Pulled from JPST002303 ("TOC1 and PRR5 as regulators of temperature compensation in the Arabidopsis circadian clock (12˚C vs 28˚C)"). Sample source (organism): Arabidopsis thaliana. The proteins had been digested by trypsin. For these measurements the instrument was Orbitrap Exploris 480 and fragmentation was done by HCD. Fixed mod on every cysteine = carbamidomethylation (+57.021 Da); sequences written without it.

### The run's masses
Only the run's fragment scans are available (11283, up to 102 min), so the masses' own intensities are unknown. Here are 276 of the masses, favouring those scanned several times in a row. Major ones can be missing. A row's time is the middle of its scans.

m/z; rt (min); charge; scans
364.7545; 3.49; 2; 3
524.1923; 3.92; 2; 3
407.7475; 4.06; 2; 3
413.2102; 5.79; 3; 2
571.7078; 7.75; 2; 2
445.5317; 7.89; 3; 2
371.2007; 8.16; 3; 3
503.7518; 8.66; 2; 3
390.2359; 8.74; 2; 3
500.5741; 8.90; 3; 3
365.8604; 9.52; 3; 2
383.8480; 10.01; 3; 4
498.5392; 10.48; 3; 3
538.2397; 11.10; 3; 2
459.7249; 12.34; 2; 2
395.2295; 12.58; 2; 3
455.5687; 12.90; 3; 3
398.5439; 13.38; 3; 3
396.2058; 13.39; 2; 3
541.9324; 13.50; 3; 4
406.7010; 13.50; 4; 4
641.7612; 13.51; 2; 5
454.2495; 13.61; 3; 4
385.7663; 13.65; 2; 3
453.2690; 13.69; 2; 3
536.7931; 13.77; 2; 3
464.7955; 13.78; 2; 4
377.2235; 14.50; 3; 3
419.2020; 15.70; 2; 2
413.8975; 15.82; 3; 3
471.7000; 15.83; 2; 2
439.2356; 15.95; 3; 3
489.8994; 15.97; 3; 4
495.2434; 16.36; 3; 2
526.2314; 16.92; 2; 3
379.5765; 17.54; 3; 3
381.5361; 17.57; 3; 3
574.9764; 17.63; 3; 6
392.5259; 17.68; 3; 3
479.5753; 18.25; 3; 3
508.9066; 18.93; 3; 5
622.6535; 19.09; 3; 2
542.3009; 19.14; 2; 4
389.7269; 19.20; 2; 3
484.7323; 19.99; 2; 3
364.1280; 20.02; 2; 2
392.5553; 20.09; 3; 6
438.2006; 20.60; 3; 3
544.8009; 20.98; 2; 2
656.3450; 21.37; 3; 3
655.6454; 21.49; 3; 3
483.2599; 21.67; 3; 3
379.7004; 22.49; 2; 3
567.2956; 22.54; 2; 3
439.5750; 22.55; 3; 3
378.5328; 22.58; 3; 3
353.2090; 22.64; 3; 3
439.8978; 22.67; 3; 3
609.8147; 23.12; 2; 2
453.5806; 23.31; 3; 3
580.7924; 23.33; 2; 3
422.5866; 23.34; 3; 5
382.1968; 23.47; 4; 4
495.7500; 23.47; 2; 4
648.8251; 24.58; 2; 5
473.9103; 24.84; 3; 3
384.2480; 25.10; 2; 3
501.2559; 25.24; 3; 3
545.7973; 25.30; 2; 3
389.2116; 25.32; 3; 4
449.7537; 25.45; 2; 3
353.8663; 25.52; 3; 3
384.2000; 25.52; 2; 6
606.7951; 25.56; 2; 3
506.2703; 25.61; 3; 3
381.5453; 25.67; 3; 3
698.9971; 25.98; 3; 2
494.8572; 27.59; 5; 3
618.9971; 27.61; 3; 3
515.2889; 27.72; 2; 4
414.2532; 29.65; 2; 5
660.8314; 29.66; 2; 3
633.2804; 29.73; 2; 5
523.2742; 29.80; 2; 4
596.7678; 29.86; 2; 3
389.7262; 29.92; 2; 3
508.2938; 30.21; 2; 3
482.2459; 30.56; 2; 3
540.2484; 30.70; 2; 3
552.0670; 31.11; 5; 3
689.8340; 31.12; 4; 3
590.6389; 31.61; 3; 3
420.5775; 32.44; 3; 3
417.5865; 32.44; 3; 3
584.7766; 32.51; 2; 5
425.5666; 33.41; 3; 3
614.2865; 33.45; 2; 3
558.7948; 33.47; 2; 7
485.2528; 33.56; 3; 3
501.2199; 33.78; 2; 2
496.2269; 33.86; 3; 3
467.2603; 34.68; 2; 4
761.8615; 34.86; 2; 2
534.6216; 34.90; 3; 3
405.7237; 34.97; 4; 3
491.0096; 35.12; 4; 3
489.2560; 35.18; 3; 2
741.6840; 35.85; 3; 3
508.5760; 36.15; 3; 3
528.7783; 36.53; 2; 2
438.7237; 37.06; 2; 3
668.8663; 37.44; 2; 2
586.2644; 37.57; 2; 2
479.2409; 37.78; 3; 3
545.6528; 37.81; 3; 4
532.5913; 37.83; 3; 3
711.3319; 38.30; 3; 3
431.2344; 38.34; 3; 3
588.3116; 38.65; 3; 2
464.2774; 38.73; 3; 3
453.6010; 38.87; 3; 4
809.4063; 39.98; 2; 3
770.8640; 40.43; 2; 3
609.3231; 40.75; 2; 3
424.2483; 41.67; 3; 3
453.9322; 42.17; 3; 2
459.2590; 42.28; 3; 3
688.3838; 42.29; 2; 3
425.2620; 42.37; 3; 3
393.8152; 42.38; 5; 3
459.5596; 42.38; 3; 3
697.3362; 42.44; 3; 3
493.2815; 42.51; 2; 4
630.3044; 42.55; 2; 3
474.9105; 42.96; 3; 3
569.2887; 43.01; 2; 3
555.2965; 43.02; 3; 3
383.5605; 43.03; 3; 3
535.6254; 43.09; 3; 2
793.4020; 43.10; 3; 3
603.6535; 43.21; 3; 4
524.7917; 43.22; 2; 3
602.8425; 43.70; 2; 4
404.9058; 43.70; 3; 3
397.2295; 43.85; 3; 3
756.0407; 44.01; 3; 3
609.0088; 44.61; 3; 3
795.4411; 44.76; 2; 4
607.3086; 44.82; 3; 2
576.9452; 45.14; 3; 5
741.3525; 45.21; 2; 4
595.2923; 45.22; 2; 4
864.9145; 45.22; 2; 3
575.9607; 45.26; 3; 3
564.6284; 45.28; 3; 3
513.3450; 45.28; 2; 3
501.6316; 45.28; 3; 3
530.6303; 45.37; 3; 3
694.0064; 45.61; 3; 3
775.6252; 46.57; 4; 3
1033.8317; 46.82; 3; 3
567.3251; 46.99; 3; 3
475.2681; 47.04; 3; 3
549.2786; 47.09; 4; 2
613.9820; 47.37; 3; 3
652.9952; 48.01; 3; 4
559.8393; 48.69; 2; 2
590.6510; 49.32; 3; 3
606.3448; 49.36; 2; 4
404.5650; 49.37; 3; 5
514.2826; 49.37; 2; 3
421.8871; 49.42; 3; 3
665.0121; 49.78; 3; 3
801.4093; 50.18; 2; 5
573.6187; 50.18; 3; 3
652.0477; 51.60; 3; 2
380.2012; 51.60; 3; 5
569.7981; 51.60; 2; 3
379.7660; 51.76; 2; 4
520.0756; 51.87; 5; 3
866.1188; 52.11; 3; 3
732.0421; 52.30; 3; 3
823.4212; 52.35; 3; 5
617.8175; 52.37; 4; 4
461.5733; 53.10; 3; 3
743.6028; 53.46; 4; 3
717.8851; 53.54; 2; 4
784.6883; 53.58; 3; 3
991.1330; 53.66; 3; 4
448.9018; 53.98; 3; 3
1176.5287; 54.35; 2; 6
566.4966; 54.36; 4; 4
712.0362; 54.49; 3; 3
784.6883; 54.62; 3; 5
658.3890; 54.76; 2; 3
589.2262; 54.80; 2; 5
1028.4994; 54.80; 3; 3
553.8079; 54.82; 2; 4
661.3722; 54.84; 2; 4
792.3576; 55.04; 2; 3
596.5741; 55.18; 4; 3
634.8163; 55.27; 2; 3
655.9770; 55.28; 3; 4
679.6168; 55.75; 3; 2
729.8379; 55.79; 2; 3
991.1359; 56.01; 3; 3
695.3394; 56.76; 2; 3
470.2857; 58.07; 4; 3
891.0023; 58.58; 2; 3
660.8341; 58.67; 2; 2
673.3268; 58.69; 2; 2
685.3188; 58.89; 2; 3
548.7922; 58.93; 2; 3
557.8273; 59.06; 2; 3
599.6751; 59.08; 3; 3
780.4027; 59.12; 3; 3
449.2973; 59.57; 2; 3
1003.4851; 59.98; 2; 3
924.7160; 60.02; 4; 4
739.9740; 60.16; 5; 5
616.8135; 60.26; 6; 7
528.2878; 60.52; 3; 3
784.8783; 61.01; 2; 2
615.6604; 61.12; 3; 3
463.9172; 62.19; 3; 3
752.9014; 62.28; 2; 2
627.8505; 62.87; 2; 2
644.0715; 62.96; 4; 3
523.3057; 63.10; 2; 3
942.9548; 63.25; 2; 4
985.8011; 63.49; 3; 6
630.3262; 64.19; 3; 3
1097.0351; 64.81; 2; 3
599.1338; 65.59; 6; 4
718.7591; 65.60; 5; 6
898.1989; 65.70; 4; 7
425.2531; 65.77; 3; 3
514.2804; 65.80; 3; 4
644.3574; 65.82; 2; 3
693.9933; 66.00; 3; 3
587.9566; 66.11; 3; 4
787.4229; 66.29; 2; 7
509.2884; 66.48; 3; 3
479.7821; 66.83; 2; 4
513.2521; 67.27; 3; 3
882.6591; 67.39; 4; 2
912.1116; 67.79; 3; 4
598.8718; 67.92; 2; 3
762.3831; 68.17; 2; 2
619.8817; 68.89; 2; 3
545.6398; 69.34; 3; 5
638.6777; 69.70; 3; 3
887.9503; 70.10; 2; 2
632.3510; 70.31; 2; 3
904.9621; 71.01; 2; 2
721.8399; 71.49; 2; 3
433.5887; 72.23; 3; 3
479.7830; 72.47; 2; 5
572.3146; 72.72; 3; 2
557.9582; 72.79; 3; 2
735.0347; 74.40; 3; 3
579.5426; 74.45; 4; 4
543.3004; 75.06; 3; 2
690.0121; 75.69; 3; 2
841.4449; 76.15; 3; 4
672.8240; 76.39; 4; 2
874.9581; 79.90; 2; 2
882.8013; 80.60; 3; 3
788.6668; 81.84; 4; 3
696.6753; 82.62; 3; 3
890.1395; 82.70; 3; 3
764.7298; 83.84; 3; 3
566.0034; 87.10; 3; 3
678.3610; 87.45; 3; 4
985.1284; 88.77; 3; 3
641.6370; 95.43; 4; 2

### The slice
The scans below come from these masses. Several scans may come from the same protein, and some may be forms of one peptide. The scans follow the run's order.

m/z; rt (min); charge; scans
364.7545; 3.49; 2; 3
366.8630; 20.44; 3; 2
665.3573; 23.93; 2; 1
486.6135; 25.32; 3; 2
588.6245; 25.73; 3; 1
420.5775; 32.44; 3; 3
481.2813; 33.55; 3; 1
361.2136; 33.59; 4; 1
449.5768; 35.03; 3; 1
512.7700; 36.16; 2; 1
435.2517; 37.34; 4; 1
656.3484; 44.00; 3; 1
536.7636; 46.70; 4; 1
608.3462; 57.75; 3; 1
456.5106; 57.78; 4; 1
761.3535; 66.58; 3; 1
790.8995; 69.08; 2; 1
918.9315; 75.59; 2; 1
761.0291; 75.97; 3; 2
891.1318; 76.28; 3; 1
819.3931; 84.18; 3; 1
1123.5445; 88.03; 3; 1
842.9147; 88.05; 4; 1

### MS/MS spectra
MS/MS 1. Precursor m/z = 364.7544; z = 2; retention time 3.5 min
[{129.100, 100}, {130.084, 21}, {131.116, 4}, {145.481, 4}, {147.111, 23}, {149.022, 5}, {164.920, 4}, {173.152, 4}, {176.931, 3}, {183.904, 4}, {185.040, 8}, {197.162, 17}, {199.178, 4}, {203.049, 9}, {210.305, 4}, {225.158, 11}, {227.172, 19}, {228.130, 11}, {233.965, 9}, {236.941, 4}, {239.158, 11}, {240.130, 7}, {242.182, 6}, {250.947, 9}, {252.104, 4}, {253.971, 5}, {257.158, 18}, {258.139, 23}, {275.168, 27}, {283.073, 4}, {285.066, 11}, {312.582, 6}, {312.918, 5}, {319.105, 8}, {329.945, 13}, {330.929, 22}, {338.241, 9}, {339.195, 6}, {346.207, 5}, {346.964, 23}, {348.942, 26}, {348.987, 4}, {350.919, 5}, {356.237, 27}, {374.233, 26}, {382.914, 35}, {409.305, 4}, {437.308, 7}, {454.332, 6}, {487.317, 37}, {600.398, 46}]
Fragment matches: nothing assigned
Proposed peptides: unidentified

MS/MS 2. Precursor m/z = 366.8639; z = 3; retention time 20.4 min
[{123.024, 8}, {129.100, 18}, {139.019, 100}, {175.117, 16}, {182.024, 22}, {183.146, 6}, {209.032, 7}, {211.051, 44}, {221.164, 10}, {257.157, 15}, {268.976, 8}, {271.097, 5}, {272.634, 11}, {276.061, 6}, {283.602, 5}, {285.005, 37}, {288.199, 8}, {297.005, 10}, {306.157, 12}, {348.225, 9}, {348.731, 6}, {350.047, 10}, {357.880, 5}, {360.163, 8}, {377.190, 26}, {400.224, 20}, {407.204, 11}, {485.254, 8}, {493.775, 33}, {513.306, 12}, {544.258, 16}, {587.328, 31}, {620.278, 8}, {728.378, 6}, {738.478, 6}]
Fragment matches: y1 +R (175.117); y2 +M (306.157); y3 +T (407.204); y4 +H (544.258); y4 2+ (272.634); y6 +AL (728.378)
Proposed peptides:
#1 LQEALHTMR - highly likely, 90%
Source protein: Myosin-5 (XI-1, Q39160)

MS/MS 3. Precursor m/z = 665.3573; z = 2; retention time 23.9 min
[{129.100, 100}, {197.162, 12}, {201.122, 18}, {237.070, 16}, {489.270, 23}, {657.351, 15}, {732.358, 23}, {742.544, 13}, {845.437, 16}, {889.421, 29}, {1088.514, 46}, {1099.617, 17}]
Fragment matches: y4 (489.270); y6 +QD (732.358); y7 +L (845.437); y9 +DQ (1088.514)
Proposed peptides:
#1 KIDQLQDSVQR - highly likely, 90%
Source protein: Myosin-5 (XI-1, Q39160)

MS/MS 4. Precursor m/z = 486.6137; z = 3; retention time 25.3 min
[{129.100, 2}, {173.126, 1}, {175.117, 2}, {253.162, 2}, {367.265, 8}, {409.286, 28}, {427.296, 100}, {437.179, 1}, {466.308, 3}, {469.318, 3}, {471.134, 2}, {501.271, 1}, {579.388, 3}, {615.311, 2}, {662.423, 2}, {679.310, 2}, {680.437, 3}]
Fragment matches: y1 +R (175.117); y3 +M(ox)D (437.179); y5 +NK (679.310); b4 (466.308); b5 +L (579.388); b6 +T (680.437); y4-CH4SO (501.271); y5-CH4SO (615.311); b2-NH3 (253.162); b6-H2O (662.423)
Proposed peptides:
#1 IRPVLTVNKM(ox)DR - highly likely, 90%
Source protein: Elongation factor 2 (LOS1, Q9ASR1)

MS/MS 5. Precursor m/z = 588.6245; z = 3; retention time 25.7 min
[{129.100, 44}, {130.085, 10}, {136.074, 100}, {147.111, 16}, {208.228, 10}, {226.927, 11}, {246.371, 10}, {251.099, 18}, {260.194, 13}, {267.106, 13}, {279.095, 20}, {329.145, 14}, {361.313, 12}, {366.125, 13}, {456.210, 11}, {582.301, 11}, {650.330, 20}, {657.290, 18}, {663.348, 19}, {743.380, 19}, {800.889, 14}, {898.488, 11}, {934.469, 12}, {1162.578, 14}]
Fragment matches: y1 +K (147.111); y2 +L (260.194); y5 +HHE (663.348); y10 2+ (650.330); y12 2+ +SV (743.380); y13 2+ +D (800.889); b2 +YD (279.095); b3 +S (366.125); y1-H2O (129.100); y1-NH3 (130.085); a2 (251.099); internal HE (267.106); immonium Y (136.074)
Proposed peptides:
#1 YDSVHGQWKHHELK - almost certain, 99%
Source protein: Glyceraldehyde-3-phosphate dehydrogenase GAPC2, cytosolic (GAPC2, Q9FX54)

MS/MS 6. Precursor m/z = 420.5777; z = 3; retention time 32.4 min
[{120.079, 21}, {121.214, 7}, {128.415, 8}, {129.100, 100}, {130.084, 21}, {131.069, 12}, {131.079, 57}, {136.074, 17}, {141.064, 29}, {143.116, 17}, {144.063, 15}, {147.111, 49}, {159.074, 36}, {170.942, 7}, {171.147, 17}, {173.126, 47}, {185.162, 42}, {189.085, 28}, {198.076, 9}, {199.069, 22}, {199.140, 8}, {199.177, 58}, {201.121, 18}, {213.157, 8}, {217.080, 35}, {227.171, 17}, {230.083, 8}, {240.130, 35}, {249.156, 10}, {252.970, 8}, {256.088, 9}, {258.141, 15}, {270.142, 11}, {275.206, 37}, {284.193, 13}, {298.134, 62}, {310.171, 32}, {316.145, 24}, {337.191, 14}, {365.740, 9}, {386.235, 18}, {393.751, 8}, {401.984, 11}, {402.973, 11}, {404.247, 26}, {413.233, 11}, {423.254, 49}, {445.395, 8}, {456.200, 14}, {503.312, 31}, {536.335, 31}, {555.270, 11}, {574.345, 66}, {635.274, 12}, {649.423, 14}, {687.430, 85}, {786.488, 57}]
Fragment matches: y1 +K (147.111); y2 +K (275.206); y3 +E (404.247); y4 +V (503.312); y5 +A (574.345); y6 +L (687.430); y7 +V (786.488); y7 2+ (393.751); b2 +GT (159.074); y1-H2O (129.100); y1-NH3 (130.084); y3-H2O (386.235); b2-H2O (141.064); b3-H2O (256.088); b5-H2O (456.200); b6-H2O (555.270); a2 (131.079); internal VLA (284.193); internal DTV-H2O (298.134); internal DTV (316.145); internal LAVE (413.233)
Proposed peptides:
#1 GTDTVVLAVEKK - almost certain, 99%
Source protein: Proteasome subunit alpha type-7-B (PAD2, O24616) (or a close relative)

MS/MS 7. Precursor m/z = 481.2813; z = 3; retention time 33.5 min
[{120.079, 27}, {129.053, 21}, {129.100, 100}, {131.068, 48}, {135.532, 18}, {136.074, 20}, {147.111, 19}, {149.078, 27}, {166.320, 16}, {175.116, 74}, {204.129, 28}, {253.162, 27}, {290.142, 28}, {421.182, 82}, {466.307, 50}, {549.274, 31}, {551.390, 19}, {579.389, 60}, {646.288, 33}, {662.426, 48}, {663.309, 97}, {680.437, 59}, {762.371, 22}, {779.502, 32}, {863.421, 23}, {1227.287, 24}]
Relative to scan 4, this peptide measures about 16.00 Da lighter. Shared peaks include that scan's b4, b5, b6 and y1. Shifted by that mass: scan 4's y3 to 421.182, y5 to 663.309.
Fragment matches: y1 +R (175.116); y2 +D (290.142); y3 +M (421.182); y4 +K (549.274); y5 +N (663.309); y7 +TV (863.421); b4 (466.307); b5 +L (579.389); b6 +T (680.437); b7 +V (779.502); y5-NH3 (646.288); b2-NH3 (253.162); b6-H2O (662.426)
Proposed peptides:
#1 IRPVLTVNKMDR - almost certain, 99%
Source protein: Elongation factor 2 (LOS1, Q9ASR1)

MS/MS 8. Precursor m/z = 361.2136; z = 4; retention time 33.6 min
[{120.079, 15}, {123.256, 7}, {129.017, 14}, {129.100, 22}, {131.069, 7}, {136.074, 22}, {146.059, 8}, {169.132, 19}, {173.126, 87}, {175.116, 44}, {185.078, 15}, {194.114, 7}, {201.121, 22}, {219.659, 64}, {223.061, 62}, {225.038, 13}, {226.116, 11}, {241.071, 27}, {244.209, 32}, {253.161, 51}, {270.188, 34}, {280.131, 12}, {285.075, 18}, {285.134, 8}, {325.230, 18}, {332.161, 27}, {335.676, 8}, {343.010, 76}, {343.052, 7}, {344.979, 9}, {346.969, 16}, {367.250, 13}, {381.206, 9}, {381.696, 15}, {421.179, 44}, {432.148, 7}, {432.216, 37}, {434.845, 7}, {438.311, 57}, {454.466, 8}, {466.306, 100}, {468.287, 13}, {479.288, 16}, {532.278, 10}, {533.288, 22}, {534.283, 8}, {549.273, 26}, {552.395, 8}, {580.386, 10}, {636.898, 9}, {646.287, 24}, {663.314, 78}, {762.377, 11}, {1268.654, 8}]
Same neutral mass as scan 7, in a different charge state and at about the same time. Recurring here: scan 7's b4, y1, y3, y4 and y5.
Fragment matches: y1 +R (175.116); y3 +MD (421.179); y4 +K (549.273); y5 +N (663.314); y5 2+ (332.161); y6 +V (762.377); y6 2+ (381.696); y7 2+ +T (432.216); b2 +IR (270.188); b4 +PV (466.306); y5-NH3 (646.287); b2-NH3 (253.161); a4 (438.311)
Proposed peptides:
#1 IRPVLTVNKMDR - almost certain, 99%
Source protein: Elongation factor 2 (LOS1, Q9ASR1)

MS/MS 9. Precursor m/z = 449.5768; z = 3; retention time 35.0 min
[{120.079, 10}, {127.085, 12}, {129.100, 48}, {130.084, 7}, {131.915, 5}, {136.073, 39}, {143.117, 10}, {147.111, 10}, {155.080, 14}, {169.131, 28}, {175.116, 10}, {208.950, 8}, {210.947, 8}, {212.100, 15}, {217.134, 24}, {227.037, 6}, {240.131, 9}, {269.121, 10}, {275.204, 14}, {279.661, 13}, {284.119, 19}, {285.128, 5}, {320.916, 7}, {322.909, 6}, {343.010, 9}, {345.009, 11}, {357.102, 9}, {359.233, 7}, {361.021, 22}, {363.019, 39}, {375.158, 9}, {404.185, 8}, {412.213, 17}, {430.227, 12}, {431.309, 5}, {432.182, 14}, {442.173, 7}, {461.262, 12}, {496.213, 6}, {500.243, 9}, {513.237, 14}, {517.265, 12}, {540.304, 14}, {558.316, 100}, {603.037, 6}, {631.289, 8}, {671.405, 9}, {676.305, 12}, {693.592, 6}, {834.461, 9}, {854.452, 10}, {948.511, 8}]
Fragment matches: y1 +K (147.111); y2 +K (275.204); y4 +GE (461.262); y5 +P (558.316); y5 2+ (279.661); y6 +I (671.405); y7 +Y (834.461); y8 +N (948.511); b5 (513.237); b6 +Y (676.305); y1-H2O (129.100); y1-NH3 (130.084); y5-H2O (540.304); b5-NH3 (496.213); a2 (217.134); internal GPN (269.121); internal PGE (284.119); internal PGEK (412.213); internal GPNY (432.182); immonium Y (136.073)
Proposed peptides:
#1 IMGPNYIPGEKK - almost certain, 99%
Source protein: Elongation factor 2 (LOS1, Q9ASR1)

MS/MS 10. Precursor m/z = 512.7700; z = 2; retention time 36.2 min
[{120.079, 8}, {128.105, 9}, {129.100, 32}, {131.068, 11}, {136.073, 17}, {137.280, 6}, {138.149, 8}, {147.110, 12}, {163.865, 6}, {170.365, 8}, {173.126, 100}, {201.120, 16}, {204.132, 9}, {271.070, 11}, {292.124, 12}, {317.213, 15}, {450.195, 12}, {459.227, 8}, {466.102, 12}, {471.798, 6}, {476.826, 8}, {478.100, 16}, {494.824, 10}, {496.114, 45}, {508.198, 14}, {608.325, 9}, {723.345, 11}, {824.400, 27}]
Fragment matches: y1 +K (147.110); y2 +G (204.132); y3 +I (317.213); y5 +YQ (608.325); y6 +D (723.345); y7 +T (824.400); b2 +SL (201.120); y1-H2O (129.100); a2 (173.126); internal YQ (292.124); internal TDYQ (508.198); immonium Y (136.073)
Proposed peptides:
#1 SLTDYQIGK - almost certain, 99%
Source protein: Myosin-5 (XI-1, Q39160)

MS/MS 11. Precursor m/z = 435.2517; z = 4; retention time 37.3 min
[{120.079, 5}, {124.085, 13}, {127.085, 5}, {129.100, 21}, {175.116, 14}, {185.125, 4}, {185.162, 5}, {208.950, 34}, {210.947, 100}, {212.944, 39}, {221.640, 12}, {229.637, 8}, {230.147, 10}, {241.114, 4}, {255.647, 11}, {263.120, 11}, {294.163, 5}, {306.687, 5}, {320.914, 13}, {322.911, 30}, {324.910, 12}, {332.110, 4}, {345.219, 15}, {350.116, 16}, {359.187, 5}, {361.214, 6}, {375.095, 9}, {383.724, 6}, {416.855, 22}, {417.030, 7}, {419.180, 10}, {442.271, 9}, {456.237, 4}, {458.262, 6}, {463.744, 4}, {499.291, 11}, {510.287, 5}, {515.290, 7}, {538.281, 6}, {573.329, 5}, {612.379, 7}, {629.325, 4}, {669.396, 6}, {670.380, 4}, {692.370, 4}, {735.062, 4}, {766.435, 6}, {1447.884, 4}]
Fragment matches: y1 +R (175.116); y3 +AV (345.219); y4 +P (442.271); y4 2+ (221.640); y5 +G (499.291); y6 +L (612.379); y6 2+ (306.687); b2 +TK (230.147); b3 +E (359.187); b4 +P (456.237); b8 2+ (463.744)
Proposed peptides:
#1 TKEPKVENVTLGPAVR - almost certain, 99%
Source protein: Small ribosomal subunit protein uS11x (RPS14C, P42036)

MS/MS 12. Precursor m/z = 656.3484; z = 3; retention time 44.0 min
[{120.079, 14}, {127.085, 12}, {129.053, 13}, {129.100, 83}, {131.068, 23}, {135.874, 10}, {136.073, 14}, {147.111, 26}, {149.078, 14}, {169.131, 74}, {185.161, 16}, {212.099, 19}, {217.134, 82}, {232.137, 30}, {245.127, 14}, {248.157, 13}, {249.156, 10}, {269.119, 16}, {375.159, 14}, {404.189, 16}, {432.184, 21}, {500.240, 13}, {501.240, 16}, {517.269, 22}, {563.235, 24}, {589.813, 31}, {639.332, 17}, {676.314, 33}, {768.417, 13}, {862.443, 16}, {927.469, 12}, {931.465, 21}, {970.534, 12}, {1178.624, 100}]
Compared with scan 9, this peptide measures about 620.31 Da heavier. The peaks in common include that scan's b6 and y1. Shifted by that mass, divided by the ion's charge: that scan's y5 to 1178.624 (y10 here), y5 2+ to 589.813 (y10 2+ here).
Fragment matches: y1 +K (147.111); y2 +T (248.157); y5 +DLY (639.332); y10 (1178.624); y10 2+ (589.813); y16 2+ (927.469); b2 +IM (245.127); b6 (676.314); y1-H2O (129.100); a2 (217.134); internal GPN (269.119); internal PNY (375.159); internal GPNY (432.184); immonium Y (136.073)
Proposed peptides:
#1 IMGPNYIPGEKKDLYTK - highly likely, 90%
Source protein: Elongation factor 2 (LOS1, Q9ASR1)

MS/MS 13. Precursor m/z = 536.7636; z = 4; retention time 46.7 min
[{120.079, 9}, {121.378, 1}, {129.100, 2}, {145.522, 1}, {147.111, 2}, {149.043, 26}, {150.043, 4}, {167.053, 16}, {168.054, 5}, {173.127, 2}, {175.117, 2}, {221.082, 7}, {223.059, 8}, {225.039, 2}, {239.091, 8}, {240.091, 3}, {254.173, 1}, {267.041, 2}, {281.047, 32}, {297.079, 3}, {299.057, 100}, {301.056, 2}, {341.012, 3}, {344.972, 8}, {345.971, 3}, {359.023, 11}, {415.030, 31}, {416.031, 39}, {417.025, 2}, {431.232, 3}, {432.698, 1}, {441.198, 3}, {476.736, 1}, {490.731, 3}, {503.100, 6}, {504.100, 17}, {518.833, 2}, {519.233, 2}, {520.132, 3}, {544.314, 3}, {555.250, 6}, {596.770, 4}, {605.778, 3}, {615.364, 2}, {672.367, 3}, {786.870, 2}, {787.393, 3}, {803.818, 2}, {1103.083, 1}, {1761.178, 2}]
Fragment matches: y1 +R (175.117); y3 +QQ (431.232); y4 +L (544.314); y5 +Q (672.367); y6 +D (787.393); b9 2+ (441.198); b10 2+ +V (490.731); b11 2+ +E (555.250); b12 2+ +T (605.778); b12-H2O 2+ (596.770); immonium F (120.079)
Proposed peptides:
#1 HSGRPGGMTVETFDQLQQR - highly likely, 90%
Source protein: Large ribosomal subunit protein uL13c (RPL13, Q9SYL9)

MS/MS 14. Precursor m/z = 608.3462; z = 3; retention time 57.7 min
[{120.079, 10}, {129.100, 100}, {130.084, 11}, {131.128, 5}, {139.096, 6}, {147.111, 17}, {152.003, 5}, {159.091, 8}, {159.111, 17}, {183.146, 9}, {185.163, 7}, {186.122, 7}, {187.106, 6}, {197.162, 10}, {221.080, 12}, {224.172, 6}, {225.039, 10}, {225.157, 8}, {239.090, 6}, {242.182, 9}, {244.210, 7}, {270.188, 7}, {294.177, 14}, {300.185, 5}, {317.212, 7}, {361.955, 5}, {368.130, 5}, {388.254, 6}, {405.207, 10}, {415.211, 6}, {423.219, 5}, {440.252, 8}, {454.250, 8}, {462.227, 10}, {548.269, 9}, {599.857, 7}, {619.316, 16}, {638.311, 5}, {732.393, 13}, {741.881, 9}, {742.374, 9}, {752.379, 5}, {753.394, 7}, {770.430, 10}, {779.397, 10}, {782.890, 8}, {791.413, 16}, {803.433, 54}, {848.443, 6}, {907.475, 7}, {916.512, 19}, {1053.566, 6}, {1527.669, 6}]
Fragment matches: y1 +K (147.111); y3 +GL (317.212); y3 2+ (159.111); y4 +A (388.254); y5 +C (548.269); y6 +A (619.316); y7 +L (732.393); y8 +A (803.433); y9 +I (916.512); y10 +H (1053.566); y14 2+ (741.881); y15 2+ +V (791.413); b2 +KI (242.182); b7 (770.430); b8 +H (907.475); b8 2+ (454.250); y1-H2O (129.100); y1-NH3 (130.084); y3-NH3 (300.185); y15-NH3 2+ (782.890); b2-H2O (224.172); b2-NH3 (225.157); b7-NH3 (753.394); internal VS (187.106); internal VSLD (415.211)
Proposed peptides:
#1 KIVSLDNHIALACAGLK - almost certain, 99%
Source protein: Proteasome subunit alpha type-7-B (PAD2, O24616) (or a close relative)

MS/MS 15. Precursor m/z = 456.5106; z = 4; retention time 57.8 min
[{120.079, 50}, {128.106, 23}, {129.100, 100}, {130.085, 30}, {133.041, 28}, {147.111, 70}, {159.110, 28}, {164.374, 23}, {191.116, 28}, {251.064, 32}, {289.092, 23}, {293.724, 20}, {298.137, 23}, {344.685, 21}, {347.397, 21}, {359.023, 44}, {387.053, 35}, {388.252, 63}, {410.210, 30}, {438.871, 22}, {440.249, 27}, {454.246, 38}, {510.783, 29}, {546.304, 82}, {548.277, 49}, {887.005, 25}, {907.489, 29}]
Same neutral mass as scan 14, in a different charge state and at about the same time. Shared peaks include scan 14's b8, b8 2+, y1, y3 2+, y4 and y5.
Fragment matches: y1 +K (147.111); y3 2+ +GL (159.110); y4 +A (388.252); y5 +C (548.277); b8 (907.489); b8 2+ (454.246); b9 2+ +I (510.783); b10 2+ +A (546.304); y1-H2O (129.100); y1-NH3 (130.085); internal CAG (289.092); immonium C(cam) (133.041)
Proposed peptides:
#1 KIVSLDNHIALACAGLK - highly likely, 90%
Source protein: Proteasome subunit alpha type-7-B (PAD2, O24616) (or a close relative)

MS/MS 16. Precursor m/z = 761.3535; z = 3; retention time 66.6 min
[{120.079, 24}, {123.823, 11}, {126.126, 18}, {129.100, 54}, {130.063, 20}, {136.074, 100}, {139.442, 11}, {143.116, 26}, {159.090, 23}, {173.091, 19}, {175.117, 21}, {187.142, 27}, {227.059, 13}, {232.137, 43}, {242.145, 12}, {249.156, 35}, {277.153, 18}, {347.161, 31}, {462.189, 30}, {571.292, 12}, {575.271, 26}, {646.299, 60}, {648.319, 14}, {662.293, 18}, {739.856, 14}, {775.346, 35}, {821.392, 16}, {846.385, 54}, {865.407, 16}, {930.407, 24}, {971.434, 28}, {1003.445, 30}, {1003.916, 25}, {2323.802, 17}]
Fragment matches: y1 +R (175.117); y2 +G (232.137); y3 +D (347.161); y4 +D (462.189); y5 +I (575.271); y6 +A (646.299); y7 +E (775.346); y8 +A (846.385); y16 2+ (865.407); y18 2+ +M(ox)E (1003.445); b2 +LY (277.153); b11 2+ (662.293); y15-NH3 2+ (821.392); y18-CH4SO 2+ (971.434); a2 (249.156); internal GLA (242.145); immonium Y (136.074)
Proposed peptides:
#1 LYM(ox)EARPMEEGLAEAIDDGR - highly likely, 90%
#2 LYMEARPM(ox)EEGLAEAIDDGR - less likely, 10%
The fragments leave the site open.
Source protein: Elongation factor 2 (LOS1, Q9ASR1)

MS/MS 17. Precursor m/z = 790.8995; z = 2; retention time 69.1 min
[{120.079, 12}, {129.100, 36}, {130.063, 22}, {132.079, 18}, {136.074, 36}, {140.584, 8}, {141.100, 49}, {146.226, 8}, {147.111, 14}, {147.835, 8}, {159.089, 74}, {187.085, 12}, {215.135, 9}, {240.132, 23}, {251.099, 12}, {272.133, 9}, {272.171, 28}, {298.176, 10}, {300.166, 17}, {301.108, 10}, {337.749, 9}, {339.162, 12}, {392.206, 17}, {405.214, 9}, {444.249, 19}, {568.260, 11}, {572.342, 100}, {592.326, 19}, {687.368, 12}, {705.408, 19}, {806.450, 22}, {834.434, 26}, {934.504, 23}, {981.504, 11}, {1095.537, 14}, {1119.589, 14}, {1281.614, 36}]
Fragment matches: y1 +K (147.111); y5 (572.342); y6 +D (687.368); y7 +F (834.434); y8 +F (981.504); y9 +N (1095.537); y11 +GE (1281.614); b2 +LW (300.166); y1-H2O (129.100); a2 (272.171); internal GEN (301.108); immonium F (120.079); immonium W (159.089)
Proposed peptides:
#1 LWGENFFDPATRK - almost certain, 99%
Source protein: Elongation factor 2 (LOS1, Q9ASR1)

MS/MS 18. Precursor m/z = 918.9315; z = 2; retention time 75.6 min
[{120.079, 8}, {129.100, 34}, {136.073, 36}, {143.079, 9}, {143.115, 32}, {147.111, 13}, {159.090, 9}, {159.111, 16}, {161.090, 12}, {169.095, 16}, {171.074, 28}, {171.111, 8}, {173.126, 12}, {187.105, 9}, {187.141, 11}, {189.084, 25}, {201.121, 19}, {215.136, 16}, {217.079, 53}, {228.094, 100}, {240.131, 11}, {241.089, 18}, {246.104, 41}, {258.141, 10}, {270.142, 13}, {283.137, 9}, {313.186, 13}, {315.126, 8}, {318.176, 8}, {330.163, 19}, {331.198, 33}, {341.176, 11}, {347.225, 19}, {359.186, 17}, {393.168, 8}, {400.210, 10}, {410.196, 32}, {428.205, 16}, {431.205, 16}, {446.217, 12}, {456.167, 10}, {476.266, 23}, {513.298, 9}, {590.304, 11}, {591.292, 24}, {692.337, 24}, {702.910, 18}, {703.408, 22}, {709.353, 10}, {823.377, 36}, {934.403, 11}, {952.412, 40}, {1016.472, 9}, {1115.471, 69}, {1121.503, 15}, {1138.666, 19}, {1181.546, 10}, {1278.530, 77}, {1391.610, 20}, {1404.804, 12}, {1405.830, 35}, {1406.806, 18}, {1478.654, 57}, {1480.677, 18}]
Fragment matches: y1 +K (147.111); y3 +SL (347.225); y4 +E (476.266); y5 +D (591.292); y6 +T (692.337); y7 +M (823.377); y8 +E (952.412); y9 +Y (1115.471); y10 +Y (1278.530); y11 +L (1391.610); y12 +S (1478.654); b2 +ST (189.084); b3 +G (246.104); b4 +I (359.186); b5 +S (446.217); y1-H2O (129.100); y8-H2O (934.403); b2-H2O (171.074); b3-H2O (228.094); b4-H2O (341.176); b5-H2O (428.205); a2 (161.090); internal GI-CO (143.115); internal GI (171.111); internal IS-CO (173.126); internal IS (201.121); internal TD (217.079); internal GIS-H2O (240.131); internal GIS (258.141); internal ESL (330.163); internal YYE (456.167); immonium Y (136.073)
Proposed peptides:
#1 STGISLYYEMTDESLK - almost certain, 99%
Source protein: Elongation factor 2 (LOS1, Q9ASR1)

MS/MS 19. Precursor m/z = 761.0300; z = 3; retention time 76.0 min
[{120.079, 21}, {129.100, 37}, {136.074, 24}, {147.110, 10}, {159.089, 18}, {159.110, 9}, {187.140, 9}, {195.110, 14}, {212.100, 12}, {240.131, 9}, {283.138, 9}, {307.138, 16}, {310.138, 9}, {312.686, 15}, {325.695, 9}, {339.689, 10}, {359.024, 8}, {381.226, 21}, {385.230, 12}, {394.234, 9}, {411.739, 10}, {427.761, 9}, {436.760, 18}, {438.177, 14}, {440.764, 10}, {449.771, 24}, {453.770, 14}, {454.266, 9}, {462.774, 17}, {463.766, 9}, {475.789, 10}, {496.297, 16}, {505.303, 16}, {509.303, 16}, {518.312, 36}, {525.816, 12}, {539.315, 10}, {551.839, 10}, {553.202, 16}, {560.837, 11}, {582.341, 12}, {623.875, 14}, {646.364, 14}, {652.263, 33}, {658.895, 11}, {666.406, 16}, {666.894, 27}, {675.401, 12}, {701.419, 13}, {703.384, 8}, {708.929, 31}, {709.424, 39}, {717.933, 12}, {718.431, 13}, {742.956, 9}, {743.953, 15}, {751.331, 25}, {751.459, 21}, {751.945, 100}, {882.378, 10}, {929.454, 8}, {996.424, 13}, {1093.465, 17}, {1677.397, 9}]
Fragment matches: y1 +K (147.110); y2 +C (307.138); y3 +M (438.177); y4 +D (553.202); y5 +V (652.263); y6 +V (751.331); y7 +M (882.378); y8 +N (996.424); y9 +P (1093.465); b5 (646.364); b6 +G (703.384); y1-H2O (129.100); immonium F (120.079); immonium W (159.089)
Proposed peptides:
#1 KIWAFGPETTGPNMVVDMCK - highly likely, 90%
Source protein: Elongation factor 2 (LOS1, Q9ASR1)

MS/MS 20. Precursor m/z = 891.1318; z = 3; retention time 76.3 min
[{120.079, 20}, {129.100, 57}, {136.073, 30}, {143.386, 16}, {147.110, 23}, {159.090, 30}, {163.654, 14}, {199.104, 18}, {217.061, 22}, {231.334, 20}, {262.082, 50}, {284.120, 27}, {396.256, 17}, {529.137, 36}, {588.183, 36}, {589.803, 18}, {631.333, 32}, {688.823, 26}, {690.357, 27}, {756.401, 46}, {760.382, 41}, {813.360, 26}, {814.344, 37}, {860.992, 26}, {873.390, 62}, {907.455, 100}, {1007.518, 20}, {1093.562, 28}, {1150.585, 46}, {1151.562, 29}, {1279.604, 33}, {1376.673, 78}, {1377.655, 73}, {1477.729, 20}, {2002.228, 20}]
Fragment matches: y7 (760.382); y8 +F (907.455); y10 +SV (1093.562); y11 +G (1150.585); y12 +E (1279.604); y13 +P (1376.673); y14 +T (1477.729); b2 +M(ox)N (262.082); b7 (756.401); internal PEG (284.120); internal PIGK (396.256); immonium F (120.079)
Proposed peptides:
#1 M(ox)NPIGKVPVLETPEGSVFESNAIAR - highly likely, 90%
Source protein: Probable elongation factor 1-gamma 1 (At1g09640, O04487)

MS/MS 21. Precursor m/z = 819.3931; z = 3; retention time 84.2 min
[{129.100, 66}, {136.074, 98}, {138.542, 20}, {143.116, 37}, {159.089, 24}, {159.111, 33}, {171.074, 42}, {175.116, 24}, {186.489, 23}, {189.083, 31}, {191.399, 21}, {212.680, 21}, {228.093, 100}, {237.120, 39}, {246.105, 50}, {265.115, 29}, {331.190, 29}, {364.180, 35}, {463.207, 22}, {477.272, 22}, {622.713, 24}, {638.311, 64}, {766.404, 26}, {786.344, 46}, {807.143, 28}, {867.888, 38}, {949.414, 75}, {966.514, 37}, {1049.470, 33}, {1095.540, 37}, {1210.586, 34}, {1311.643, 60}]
Relative to scan 18, the neutral mass is about 619.31 Da heavier. Recurring here: scan 18's b2 and b3. Moved by the same mass: scan 18's y1 to 766.404 (y7 here), y3 to 966.514 (y9 here), y5 to 1210.586 (y11 here), y6 to 1311.643 (y12 here).
Fragment matches: y1 +R (175.116); y6 (638.311); y7 +K (766.404); y9 +SL (966.514); y11 +DE (1210.586); y12 +T (1311.643); y15 2+ +YEM (867.888); y16 2+ +Y (949.414); y18 2+ +SL (1049.470); b2 +ST (189.083); b3 +G (246.105); b2-H2O (171.074); b3-H2O (228.093); internal SLY (364.180); immonium Y (136.074)
Proposed peptides:
#1 STGISLYYEMTDESLKSFTGAR - about even, 60%
Source protein: Elongation factor 2 (LOS1, Q9ASR1), if the peptide is right

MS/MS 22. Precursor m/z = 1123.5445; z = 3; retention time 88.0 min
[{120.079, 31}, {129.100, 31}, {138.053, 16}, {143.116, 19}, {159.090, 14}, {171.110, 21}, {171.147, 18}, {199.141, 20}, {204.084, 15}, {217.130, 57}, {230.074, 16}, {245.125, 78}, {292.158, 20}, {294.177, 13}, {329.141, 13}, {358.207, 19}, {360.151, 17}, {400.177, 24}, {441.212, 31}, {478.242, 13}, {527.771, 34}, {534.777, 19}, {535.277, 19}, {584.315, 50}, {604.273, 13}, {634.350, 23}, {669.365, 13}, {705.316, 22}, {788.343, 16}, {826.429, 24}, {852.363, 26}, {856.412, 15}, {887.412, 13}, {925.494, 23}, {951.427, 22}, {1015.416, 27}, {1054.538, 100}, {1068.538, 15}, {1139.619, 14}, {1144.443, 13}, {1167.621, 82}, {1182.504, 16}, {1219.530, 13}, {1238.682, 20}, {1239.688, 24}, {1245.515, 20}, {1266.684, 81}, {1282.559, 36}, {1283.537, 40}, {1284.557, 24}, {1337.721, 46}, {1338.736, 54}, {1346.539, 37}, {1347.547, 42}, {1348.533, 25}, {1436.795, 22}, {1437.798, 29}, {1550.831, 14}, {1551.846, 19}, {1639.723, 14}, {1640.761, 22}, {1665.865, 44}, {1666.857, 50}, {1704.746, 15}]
Fragment matches: y2 +FK (294.177); y3 +M(ox) (441.212); y4 +Y (604.273); y5 +T (705.316); y6 +M(ox) (852.363); y7 +Y (1015.416); y8 +E (1144.443); y9 +T (1245.515); y10 +T (1346.539); b2 +VV (199.141); b7 (826.429); b8 +V (925.494); b9 +E (1054.538); b9 2+ (527.771); b10 +L (1167.621); b10 2+ (584.315); b11 +V (1266.684); b12 +A (1337.721); b12 2+ (669.365); b13 +V (1436.795); b14 +N (1550.831); b15 +D (1665.865); y1-H2O (129.100); a2 (171.147); a10 (1139.619); internal VA-CO (143.116); internal VA (171.110); internal PF-CO (217.130); internal ND (230.074); internal PF (245.125); internal VND (329.141); internal PFI (358.207); internal DPF (360.151); internal AVND (400.177); immonium F (120.079); y10 isotope (1347.547); b13 isotope (1437.798); b14 isotope (1551.846); b15 isotope (1666.857)
Proposed peptides:
#1 VVLQRDDVELVAVNDPFITTEYM(ox)TYM(ox)FK - highly likely, 90%
Source protein: Glyceraldehyde-3-phosphate dehydrogenase GAPC2, cytosolic (GAPC2, Q9FX54) (or a close relative)

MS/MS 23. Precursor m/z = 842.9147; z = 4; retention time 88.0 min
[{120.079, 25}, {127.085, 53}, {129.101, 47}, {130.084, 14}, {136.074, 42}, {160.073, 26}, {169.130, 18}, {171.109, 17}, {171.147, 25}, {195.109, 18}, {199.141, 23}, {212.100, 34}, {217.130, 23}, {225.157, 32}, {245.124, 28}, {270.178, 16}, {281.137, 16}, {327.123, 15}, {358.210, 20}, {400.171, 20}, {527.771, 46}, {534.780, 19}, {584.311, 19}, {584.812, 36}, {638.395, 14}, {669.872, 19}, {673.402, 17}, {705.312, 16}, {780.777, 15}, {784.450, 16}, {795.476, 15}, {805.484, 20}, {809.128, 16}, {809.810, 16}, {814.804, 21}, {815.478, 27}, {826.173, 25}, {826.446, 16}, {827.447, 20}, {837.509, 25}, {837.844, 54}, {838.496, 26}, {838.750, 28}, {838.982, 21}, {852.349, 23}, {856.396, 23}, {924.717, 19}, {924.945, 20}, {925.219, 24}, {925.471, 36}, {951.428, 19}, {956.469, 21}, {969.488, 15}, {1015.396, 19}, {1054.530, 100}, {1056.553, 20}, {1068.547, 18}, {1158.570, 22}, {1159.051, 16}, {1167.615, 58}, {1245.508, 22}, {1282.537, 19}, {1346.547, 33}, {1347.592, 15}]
The same neutral mass as scan 22, in a different charge state and at about the same time. Recurring here: that scan's b9 2+, b10, b10 2+, y5, y6, y7, y9 and y10.
Fragment matches: y5 (705.312); y6 +M(ox) (852.349); y7 +Y (1015.396); y9 +TE (1245.508); y10 +T (1346.547); b2 +VV (199.141); b9 (1054.530); b9 2+ (527.771); b10 +L (1167.615); b10 2+ (584.311); y1-H2O (129.101); y1-NH3 (130.084); y10-CH4SO (1282.537); a2 (171.147); internal VAV (270.178); internal NDP (327.123); internal PFI (358.210); immonium F (120.079); immonium Y (136.074)
Proposed peptides:
#1 VVLQRDDVELVAVNDPFITTEYM(ox)TYM(ox)FK - highly likely, 90%
Source protein: Glyceraldehyde-3-phosphate dehydrogenase GAPC2, cytosolic (GAPC2, Q9FX54) (or a close relative)

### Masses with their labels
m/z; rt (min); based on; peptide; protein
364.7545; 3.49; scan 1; unlabelled; -
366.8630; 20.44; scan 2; LQEALHTMR; XI-1
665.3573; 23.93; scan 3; KIDQLQDSVQR; XI-1
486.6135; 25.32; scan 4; IRPVLTVNKM(ox)DR; LOS1
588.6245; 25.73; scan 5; YDSVHGQWKHHELK; GAPC2
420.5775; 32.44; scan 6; GTDTVVLAVEKK; PAD2 (or a close relative)
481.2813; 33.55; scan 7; IRPVLTVNKMDR; LOS1
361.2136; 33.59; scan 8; IRPVLTVNKMDR; LOS1
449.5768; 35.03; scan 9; IMGPNYIPGEKK; LOS1
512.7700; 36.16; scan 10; SLTDYQIGK; XI-1
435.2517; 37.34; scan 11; TKEPKVENVTLGPAVR; RPS14C
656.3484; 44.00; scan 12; IMGPNYIPGEKKDLYTK; LOS1
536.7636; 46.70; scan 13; HSGRPGGMTVETFDQLQQR; RPL13
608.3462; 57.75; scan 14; KIVSLDNHIALACAGLK; PAD2 (or a close relative)
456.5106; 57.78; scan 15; KIVSLDNHIALACAGLK; PAD2 (or a close relative)
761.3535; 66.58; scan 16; LYM(ox)EARPMEEGLAEAIDDGR (site uncertain); LOS1
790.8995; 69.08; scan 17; LWGENFFDPATRK; LOS1
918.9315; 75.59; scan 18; STGISLYYEMTDESLK; LOS1
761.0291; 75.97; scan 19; KIWAFGPETTGPNMVVDMCK; LOS1
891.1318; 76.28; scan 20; M(ox)NPIGKVPVLETPEGSVFESNAIAR; At1g09640
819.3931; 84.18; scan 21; STGISLYYEMTDESLKSFTGAR (uncertain); LOS1, if the peptide is right
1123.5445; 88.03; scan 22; VVLQRDDVELVAVNDPFITTEYM(ox)TYM(ox)FK; GAPC2 (or a close relative)
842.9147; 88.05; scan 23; VVLQRDDVELVAVNDPFITTEYM(ox)TYM(ox)FK; GAPC2 (or a close relative)

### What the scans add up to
- Scans 2, 3 and 10: 3 peptides of Myosin-5 (XI-1, Q39160). These scans cover residues 703-711, 923-931 and 1019-1029 of its 1520 residues.
- Scans 4, 7, 8, 9, 12, 16, 17, 18 and 19: 7 peptides of Elongation factor 2 (LOS1, Q9ASR1). These scans cover residues 72-87, 151-162, 244-256, 411-427, 587-606 and 633-652 of its 843 residues. Scan 21 may belong here too.
- Scans 5, 22 and 23: 2 peptides of Glyceraldehyde-3-phosphate dehydrogenase GAPC2, cytosolic (GAPC2, Q9FX54). These scans cover residues 23-64 of its 338 residues. 1 of the peptides could also come from a close relative.
- Scans 6, 14 and 15: 2 peptides of Proteasome subunit alpha type-7-B (PAD2, O24616). These scans cover residues 38-49 and 62-78 of its 250 residues. Each could also come from a close relative.